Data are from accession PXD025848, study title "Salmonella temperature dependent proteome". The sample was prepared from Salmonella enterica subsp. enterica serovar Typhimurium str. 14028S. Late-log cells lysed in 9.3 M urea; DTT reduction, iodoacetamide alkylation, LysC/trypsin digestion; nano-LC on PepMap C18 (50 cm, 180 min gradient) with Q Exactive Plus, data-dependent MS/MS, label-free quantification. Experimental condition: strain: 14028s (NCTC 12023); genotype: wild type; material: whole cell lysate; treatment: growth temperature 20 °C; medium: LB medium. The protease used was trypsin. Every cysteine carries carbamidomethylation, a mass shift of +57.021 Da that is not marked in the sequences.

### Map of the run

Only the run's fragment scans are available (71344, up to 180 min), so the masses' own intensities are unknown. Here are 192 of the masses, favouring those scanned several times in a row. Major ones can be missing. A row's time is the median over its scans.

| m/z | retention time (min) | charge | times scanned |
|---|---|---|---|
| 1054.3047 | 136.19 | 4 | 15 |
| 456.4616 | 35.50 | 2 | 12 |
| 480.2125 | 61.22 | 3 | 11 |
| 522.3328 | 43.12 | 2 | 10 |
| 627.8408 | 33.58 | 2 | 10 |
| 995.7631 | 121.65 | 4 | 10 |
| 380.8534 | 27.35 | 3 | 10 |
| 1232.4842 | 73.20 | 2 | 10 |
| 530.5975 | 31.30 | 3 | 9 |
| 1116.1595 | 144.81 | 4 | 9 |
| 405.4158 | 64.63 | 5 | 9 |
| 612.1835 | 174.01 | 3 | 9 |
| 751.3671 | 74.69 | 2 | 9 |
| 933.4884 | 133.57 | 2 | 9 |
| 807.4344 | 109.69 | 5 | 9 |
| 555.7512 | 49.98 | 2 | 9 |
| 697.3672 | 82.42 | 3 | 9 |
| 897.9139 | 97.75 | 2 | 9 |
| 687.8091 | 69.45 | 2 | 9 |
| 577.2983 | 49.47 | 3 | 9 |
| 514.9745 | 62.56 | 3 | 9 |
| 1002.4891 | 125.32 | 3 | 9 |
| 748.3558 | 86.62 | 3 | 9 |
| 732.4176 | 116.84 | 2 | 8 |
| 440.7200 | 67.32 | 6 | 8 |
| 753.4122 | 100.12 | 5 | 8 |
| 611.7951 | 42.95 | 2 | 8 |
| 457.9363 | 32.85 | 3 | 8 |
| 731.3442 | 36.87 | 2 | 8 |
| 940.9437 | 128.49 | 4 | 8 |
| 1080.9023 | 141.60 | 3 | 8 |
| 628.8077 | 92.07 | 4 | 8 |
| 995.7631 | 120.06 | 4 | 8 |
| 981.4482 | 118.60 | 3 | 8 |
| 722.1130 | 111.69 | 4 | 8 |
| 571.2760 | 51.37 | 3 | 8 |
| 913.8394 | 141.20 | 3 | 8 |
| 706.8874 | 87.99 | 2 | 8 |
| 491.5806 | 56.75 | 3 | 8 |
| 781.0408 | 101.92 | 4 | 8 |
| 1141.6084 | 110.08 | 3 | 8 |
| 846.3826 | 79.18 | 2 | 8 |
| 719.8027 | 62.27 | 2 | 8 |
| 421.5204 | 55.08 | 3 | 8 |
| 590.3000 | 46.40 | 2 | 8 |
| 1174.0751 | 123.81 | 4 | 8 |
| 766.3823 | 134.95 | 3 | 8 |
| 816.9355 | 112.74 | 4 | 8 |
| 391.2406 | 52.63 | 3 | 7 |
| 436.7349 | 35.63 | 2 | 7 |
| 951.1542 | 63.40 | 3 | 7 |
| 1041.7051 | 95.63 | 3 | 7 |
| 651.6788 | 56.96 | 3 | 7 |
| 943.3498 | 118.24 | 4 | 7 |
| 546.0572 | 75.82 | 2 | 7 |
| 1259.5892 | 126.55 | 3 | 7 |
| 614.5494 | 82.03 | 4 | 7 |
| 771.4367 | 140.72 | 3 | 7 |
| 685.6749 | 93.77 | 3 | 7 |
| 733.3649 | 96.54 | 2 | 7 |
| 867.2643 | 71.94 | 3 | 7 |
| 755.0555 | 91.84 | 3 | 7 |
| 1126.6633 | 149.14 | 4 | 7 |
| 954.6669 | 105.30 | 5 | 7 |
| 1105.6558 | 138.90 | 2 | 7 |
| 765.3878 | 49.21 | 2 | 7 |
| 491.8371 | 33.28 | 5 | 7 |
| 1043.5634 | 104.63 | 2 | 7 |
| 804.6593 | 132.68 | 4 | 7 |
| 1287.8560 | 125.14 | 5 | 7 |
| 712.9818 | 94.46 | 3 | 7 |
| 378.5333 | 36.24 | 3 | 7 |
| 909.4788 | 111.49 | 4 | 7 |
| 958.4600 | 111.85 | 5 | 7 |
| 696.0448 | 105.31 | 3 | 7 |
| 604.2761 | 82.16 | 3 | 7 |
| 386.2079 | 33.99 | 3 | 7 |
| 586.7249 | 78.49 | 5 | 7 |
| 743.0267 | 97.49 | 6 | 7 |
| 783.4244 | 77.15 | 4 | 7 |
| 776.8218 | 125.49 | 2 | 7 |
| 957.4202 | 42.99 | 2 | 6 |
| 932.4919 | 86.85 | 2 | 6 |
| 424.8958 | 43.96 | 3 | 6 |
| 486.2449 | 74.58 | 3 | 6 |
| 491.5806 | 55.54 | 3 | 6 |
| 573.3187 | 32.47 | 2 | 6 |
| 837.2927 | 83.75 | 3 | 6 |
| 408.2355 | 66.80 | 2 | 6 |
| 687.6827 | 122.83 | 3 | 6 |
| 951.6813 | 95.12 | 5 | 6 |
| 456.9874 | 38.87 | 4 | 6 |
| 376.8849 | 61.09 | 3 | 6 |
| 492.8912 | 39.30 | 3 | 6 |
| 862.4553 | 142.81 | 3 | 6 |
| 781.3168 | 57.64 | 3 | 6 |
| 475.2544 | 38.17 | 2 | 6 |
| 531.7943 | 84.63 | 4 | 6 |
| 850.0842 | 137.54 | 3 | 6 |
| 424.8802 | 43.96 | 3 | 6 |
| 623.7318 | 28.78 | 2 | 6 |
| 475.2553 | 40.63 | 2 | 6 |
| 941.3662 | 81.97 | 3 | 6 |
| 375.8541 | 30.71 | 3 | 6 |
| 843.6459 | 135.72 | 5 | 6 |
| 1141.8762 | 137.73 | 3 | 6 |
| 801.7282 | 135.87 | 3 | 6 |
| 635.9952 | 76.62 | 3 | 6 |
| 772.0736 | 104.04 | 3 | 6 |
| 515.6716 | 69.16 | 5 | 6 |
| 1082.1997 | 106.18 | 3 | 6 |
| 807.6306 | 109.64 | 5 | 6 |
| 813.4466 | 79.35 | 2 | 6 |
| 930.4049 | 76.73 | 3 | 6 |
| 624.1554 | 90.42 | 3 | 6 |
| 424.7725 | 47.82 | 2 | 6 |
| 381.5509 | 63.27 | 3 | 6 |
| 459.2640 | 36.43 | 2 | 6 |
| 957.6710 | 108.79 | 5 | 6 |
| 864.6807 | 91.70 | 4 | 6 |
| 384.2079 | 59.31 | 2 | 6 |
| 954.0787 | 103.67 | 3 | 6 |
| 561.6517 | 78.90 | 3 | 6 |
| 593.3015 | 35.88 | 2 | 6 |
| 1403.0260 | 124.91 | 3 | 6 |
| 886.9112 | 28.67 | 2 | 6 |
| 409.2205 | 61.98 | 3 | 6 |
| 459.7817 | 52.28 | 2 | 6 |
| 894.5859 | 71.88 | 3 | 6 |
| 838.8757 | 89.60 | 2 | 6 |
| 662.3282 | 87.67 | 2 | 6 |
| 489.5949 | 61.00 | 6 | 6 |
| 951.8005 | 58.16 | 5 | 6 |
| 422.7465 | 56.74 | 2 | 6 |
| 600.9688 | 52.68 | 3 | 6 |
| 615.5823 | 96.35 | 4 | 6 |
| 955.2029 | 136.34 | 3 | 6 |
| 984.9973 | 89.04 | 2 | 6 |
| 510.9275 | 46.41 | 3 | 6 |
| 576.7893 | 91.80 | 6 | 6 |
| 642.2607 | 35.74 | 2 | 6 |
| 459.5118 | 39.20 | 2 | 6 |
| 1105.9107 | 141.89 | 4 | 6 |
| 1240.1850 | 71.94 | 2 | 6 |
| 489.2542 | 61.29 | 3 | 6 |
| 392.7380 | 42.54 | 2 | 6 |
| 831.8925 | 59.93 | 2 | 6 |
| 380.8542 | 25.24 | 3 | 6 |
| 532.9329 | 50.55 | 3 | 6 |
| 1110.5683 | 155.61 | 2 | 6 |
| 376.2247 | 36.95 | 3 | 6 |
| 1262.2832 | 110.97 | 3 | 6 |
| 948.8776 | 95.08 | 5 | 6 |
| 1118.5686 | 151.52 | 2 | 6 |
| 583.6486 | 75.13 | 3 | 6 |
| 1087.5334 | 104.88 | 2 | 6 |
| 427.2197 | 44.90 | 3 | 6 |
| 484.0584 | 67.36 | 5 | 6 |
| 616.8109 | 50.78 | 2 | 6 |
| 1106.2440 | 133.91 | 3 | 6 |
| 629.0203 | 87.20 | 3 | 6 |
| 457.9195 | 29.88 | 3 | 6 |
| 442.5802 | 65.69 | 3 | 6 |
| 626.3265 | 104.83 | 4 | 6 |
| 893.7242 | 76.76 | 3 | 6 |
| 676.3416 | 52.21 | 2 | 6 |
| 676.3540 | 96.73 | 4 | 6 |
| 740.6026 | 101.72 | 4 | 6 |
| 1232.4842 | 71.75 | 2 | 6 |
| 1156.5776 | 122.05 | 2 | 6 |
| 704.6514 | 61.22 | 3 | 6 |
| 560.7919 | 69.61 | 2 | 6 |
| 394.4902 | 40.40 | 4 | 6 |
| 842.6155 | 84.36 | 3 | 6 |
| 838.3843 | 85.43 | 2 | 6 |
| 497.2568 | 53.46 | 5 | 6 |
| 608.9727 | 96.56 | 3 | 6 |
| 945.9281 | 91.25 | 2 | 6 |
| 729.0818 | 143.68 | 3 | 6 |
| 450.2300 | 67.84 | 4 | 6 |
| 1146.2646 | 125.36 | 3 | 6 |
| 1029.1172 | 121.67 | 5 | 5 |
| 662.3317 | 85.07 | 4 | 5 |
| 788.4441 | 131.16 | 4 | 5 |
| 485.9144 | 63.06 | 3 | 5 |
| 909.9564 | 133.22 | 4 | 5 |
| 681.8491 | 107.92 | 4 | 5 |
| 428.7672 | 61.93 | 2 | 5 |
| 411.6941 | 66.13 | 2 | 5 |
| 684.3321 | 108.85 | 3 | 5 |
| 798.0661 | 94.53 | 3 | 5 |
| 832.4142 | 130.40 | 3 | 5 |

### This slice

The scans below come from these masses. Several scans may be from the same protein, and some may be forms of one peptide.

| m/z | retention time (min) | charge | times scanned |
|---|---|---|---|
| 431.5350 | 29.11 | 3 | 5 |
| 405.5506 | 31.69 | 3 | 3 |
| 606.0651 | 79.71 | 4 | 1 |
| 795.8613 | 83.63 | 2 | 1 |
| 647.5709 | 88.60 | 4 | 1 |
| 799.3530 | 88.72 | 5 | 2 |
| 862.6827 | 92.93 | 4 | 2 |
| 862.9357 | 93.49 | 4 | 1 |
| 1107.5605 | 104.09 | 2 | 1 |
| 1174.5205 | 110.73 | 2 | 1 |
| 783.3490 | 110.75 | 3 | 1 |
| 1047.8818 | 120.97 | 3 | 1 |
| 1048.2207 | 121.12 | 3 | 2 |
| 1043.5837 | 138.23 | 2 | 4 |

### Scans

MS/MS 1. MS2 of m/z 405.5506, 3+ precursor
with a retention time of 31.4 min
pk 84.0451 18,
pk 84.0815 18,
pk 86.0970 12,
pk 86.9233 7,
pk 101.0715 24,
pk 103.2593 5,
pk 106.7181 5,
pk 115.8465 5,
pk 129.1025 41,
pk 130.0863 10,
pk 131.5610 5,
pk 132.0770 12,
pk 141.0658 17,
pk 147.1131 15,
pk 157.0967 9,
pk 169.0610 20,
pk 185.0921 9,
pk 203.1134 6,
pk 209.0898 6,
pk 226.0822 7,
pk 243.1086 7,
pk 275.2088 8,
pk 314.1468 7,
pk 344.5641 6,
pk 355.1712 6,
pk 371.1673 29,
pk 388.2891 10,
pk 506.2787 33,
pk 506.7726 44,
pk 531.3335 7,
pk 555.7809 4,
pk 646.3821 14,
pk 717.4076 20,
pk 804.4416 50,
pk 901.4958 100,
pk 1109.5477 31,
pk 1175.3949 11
Identified fragments:
mz,ion
84.0451,immonium E-H2O
84.0815,immonium K-NH3
86.0970,immonium L/I
101.0715,immonium Q
129.1025,y1-H2O
130.0863,y1-NH3
147.1131,y1
157.0967,PS-CO internal
169.0610,b2-NH3
185.0921,PS internal
243.1086,NQ internal
275.2088,y2
314.1468,b3
388.2891,y3
506.2787,y9-H2O++
506.7726,y9-NH3++
646.3821,y5
717.4076,y6
804.4416,y7
901.4958,y8
Assignment: ANQPSAEELKK
Probability: 99%
Not ruled out: none
Protein: Peptide methionine sulfoxide reductase MsrB (msrB, P65449)

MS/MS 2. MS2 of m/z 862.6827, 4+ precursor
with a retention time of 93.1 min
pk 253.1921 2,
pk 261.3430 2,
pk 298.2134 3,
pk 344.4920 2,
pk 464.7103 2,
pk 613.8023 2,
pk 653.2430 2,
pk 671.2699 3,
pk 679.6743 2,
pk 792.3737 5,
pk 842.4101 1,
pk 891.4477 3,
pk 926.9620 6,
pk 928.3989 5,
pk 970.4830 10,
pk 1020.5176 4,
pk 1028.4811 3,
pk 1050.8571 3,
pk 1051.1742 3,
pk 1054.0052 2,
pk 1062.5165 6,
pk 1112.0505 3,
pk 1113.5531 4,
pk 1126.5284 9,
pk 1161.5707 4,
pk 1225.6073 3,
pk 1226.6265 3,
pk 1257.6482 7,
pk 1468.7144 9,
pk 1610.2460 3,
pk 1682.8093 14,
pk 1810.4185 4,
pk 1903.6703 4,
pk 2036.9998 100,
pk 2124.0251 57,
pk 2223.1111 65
Identified fragments:
mz,ion
298.2134,b3
679.6743,y19+++
792.3737,y14++
891.4477,y16++
926.9620,y17++
970.4830,y18++
1054.0052,y20-NH3++
1062.5165,y20++
1112.0505,y21++
1126.5284,b12
1161.5707,y22++
1225.6073,b13
1468.7144,y13
1682.8093,y15
2036.9998,y19
2124.0251,y20
2223.1111,y21
Assignment: IALPGDNTADSAVVSPSAVVDETSVAHDEPTARR
Probability: 90%
Not ruled out: none
Protein: L,D-TPase catalytic domain-containing protein (ycbB, A0A0F6AZE5)

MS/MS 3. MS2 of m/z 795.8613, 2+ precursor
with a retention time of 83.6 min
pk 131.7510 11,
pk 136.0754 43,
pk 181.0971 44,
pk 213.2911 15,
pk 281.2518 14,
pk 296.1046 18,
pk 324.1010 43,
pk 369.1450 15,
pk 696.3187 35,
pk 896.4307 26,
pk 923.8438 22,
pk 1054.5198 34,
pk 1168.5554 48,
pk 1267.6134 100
Identified fragments:
mz,ion
136.0754,immonium Y
296.1046,a2
324.1010,b2
696.3187,y6
896.4307,y8
1054.5198,y10
1168.5554,y11
1267.6134,y12
Assignment: YCVNSASLAFSDEK
Probability: 90%
Not ruled out: none
Protein: Peptide methionine sulfoxide reductase MsrB (msrB, P65449)

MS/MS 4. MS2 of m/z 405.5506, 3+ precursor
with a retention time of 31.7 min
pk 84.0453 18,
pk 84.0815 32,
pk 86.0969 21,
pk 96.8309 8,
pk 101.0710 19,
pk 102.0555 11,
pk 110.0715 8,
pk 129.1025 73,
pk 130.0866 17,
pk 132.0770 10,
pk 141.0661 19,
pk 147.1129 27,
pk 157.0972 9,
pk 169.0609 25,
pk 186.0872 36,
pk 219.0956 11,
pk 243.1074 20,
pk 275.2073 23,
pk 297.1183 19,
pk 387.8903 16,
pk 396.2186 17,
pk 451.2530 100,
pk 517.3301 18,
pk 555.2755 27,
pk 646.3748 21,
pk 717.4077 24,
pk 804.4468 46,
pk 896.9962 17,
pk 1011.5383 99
Same precursor as scan 1 and at about the same time. The peaks in common include that scan's y1, y2, y5, y6 and y7.
Identified fragments:
mz,ion
84.0453,immonium E-H2O
84.0815,immonium K-NH3
86.0969,immonium L/I
101.0710,immonium Q
102.0555,immonium E
129.1025,y1-H2O
130.0866,y1-NH3
147.1129,y1
169.0609,b2-NH3
186.0872,b2
243.1074,NQ internal
275.2073,y2
297.1183,b3-NH3
451.2530,y8++
517.3301,y4
646.3748,y5
717.4077,y6
804.4468,y7
1011.5383,y9-H2O
Assignment: ANQPSAEELKK
Probability: 99%
Not ruled out: none
Protein: Peptide methionine sulfoxide reductase MsrB (msrB, P65449)

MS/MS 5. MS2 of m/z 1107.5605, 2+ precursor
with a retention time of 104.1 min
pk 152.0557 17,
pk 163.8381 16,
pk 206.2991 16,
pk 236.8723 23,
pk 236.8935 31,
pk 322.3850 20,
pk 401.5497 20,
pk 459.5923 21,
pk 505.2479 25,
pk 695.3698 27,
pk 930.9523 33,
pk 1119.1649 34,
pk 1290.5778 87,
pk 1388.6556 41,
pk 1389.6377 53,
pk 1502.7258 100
Identified fragments: -
Assignment: no reliable match

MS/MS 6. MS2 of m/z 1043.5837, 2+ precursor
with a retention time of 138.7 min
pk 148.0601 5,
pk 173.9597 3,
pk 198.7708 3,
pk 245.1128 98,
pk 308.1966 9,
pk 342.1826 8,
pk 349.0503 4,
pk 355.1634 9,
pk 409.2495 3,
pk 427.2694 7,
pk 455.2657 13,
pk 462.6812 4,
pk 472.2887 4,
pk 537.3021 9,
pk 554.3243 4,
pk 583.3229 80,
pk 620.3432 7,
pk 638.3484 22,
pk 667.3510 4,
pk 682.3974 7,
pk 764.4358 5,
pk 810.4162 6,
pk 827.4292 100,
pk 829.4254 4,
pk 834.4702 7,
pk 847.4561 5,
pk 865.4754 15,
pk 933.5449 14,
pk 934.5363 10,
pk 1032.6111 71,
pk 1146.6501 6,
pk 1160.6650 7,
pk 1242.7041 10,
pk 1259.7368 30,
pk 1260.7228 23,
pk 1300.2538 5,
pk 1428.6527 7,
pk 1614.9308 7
Identified fragments: -
Assignment: no confident match

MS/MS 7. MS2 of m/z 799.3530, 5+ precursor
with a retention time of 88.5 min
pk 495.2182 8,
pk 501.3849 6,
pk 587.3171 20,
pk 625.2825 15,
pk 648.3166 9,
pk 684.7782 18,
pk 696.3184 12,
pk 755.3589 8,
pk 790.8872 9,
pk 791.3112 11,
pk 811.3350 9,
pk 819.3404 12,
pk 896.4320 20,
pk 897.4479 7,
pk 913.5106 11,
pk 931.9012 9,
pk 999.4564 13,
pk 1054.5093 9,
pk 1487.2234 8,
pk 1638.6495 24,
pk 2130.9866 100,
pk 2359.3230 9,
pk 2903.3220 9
Compared with scan 3, the neutral mass is about 2402.02 Da heavier. Recurring here: scan 3's y6, y8 and y10.
Identified fragments:
mz,ion
495.2182,PDGPQ internal
625.2825,y5
684.7782,b12++
696.3184,y6
819.3404,b15++
896.4320,y8
931.9012,b17++
1054.5093,y10
2130.9866,y19
Assignment: CGNCDAHLGHVFPDGPQPTGERYCVNSASLAFSDEK
Probability: 60%
Not ruled out: anything else - 40%
Protein: Peptide methionine sulfoxide reductase MsrB (msrB, P65449), if the peptide is right

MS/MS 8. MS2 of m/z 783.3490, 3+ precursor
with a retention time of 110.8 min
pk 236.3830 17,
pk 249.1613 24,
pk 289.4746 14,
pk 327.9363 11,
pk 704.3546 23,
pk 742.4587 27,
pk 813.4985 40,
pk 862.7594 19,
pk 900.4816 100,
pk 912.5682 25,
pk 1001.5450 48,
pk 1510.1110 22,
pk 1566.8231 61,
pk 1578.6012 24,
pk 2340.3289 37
Identified fragments:
mz,ion
704.3546,y6
900.4816,y8
Assignment: YDSGCGWPSFYQPVSEEAIR
Probability: 60%
Not ruled out: anything else - 40%
Protein: Peptide methionine sulfoxide reductase MsrB (msrB, P65449), if the peptide is right

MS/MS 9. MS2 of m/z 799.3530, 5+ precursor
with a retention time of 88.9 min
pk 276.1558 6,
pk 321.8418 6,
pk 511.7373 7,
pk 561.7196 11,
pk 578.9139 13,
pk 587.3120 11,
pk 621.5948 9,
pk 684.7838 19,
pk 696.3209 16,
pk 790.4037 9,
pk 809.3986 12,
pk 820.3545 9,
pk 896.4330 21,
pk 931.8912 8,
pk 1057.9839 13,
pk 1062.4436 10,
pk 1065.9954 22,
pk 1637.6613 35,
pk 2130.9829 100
Identified fragments:
mz,ion
276.1558,y2
561.7196,b10++
578.9139,b16+++
621.5948,b17+++
684.7838,b12++
696.3209,y6
809.3986,y7
896.4330,y8
931.8912,b17++
1065.9954,y19++
1637.6613,b15
2130.9829,y19
Assignment: CGNCDAHLGHVFPDGPQPTGERYCVNSASLAFSDEK
Probability: 90%
Not ruled out: none
Protein: Peptide methionine sulfoxide reductase MsrB (msrB, P65449)

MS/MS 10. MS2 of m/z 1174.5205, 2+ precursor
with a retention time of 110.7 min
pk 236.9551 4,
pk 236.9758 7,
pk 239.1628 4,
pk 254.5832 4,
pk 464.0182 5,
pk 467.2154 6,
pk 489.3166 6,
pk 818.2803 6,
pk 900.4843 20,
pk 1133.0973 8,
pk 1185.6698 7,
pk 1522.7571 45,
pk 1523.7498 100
Identified fragments:
mz,ion
900.4843,y8
1522.7571,y13
Assignment: YDSGCGWPSFYQPVSEEAIR
Probability: 60%
Not ruled out: anything else - 40%
Protein: Peptide methionine sulfoxide reductase MsrB (msrB, P65449), if the peptide is right

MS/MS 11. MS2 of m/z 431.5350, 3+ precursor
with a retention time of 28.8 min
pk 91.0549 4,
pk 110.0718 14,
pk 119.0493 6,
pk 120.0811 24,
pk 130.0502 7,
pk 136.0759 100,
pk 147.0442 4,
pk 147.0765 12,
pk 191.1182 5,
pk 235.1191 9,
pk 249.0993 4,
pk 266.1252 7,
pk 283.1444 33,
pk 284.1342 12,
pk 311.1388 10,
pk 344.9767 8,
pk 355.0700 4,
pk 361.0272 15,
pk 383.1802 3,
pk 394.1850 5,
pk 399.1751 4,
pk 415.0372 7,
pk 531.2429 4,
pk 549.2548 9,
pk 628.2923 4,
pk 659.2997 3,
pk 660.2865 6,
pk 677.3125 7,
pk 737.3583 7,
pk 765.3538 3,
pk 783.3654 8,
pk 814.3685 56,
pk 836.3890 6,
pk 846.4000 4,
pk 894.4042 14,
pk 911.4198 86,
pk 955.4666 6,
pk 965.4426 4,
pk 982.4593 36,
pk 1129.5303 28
Identified fragments: -
Assignment: none found

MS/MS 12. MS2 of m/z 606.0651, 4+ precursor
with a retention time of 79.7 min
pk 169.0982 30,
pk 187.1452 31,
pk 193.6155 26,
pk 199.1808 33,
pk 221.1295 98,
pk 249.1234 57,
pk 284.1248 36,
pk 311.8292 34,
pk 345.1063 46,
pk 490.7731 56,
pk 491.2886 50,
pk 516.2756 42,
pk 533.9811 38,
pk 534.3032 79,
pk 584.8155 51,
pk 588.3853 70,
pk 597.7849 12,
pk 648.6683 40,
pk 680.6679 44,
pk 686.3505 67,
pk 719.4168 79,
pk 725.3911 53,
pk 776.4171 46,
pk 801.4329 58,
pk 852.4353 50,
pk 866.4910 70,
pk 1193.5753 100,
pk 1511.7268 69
Identified fragments: -
Assignment: unknown

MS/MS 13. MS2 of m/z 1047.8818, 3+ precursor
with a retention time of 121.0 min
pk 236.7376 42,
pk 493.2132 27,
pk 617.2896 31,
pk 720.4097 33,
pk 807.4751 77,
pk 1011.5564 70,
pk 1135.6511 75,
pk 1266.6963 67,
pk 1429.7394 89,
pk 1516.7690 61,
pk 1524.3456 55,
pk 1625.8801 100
Identified fragments:
mz,ion
807.4751,y7
1011.5564,b9
1135.6511,y10
1266.6963,y11
1429.7394,y12
1516.7690,b14
1625.8801,y14
Assignment: VRADLQSQLPSGYTPVYMSQLTLLYAAR
Probability: 60%
Not ruled out: anything else - 40%
Protein: L,D-TPase catalytic domain-containing protein (ycbB, A0A0F6AZE5), if the peptide is right

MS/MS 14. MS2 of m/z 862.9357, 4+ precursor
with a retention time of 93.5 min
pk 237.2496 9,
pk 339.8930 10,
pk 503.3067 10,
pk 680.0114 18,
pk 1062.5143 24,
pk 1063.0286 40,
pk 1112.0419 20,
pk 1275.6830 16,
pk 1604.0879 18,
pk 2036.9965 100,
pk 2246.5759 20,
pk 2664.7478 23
Identified fragments:
mz,ion
503.3067,y4
1062.5143,y20++
1112.0419,y21++
2036.9965,y19
Assignment: IALPGDNTADSAVVSPSAVVDETSVAHDEPTARR as its M+1 isotope
Probability: 60%
Not ruled out: anything else - 40%
Protein: L,D-TPase catalytic domain-containing protein (ycbB, A0A0F6AZE5), if the peptide is right

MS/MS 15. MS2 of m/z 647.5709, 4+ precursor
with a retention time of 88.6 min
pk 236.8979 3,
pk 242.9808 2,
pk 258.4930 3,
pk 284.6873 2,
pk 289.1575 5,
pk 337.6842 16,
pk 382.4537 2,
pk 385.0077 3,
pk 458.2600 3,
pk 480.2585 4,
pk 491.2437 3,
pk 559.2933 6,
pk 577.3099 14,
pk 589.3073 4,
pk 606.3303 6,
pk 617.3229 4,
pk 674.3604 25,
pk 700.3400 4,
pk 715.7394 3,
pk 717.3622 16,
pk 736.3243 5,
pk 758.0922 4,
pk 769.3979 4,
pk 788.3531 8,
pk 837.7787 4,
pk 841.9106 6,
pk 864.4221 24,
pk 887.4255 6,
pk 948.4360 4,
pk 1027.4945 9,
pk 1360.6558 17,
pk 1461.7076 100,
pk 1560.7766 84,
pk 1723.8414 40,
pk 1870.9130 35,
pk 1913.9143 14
Identified fragments:
mz,ion
289.1575,y5++
337.6842,y6++
458.2600,b4
480.2585,y4
559.2933,y10++
577.3099,y5
589.3073,b5
674.3604,y6
700.3400,b6-NH3
717.3622,b6
864.4221,b7
887.4255,y8-NH3
948.4360,b16-H2O++
1027.4945,b8
1360.6558,y12
1461.7076,y13
1560.7766,y14
1723.8414,y15
1870.9130,y16
1913.9143,b16
Assignment: KLSEMQFYVTQDRGTEPPFTGR
Probability: 99%
Not ruled out: none
Protein: Peptide methionine sulfoxide reductase MsrB (msrB, P65449)

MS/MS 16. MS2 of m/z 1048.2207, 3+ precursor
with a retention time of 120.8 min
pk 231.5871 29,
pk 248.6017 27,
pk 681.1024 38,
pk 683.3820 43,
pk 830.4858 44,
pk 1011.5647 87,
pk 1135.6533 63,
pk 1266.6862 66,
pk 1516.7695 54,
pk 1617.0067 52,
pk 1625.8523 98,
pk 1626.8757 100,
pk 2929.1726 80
Identified fragments:
mz,ion
683.3820,b6
1011.5647,b9
1135.6533,y10
1266.6862,y11
1516.7695,b14
1625.8523,y14
Assignment: VRADLQSQLPSGYTPVYMSQLTLLYAAR as its M+1 isotope
Probability: 60%
Not ruled out: anything else - 40%
Protein: L,D-TPase catalytic domain-containing protein (ycbB, A0A0F6AZE5), if the peptide is right

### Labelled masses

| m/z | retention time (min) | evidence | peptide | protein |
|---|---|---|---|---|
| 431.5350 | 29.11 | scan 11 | no label | - |
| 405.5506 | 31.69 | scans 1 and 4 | ANQPSAEELKK | msrB |
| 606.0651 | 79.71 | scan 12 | no label | - |
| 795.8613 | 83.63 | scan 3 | YCVNSASLAFSDEK | msrB |
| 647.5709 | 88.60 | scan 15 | KLSEMQFYVTQDRGTEPPFTGR | msrB |
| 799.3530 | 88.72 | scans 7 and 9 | CGNCDAHLGHVFPDGPQPTGERYCVNSASLAFSDEK | msrB |
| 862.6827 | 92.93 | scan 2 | IALPGDNTADSAVVSPSAVVDETSVAHDEPTARR | ycbB |
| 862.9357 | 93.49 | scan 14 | IALPGDNTADSAVVSPSAVVDETSVAHDEPTARR as its M+1 isotope (uncertain) | ycbB, if the peptide is right |
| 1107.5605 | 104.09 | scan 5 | no label | - |
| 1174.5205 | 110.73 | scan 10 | YDSGCGWPSFYQPVSEEAIR (uncertain) | msrB, if the peptide is right |
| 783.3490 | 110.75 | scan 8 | YDSGCGWPSFYQPVSEEAIR (uncertain) | msrB, if the peptide is right |
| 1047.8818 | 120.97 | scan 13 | VRADLQSQLPSGYTPVYMSQLTLLYAAR (uncertain) | ycbB, if the peptide is right |
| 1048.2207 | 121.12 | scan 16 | VRADLQSQLPSGYTPVYMSQLTLLYAAR as its M+1 isotope (uncertain) | ycbB, if the peptide is right |
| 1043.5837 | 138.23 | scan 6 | no label | - |

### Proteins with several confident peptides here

- Scans 1, 3, 4, 9 and 15: 4 peptides of Peptide methionine sulfoxide reductase MsrB (msrB, P65449). These scans cover residues 2-34 and 95-130 of its 137 residues. Scans 7, 8 and 10 may belong here too.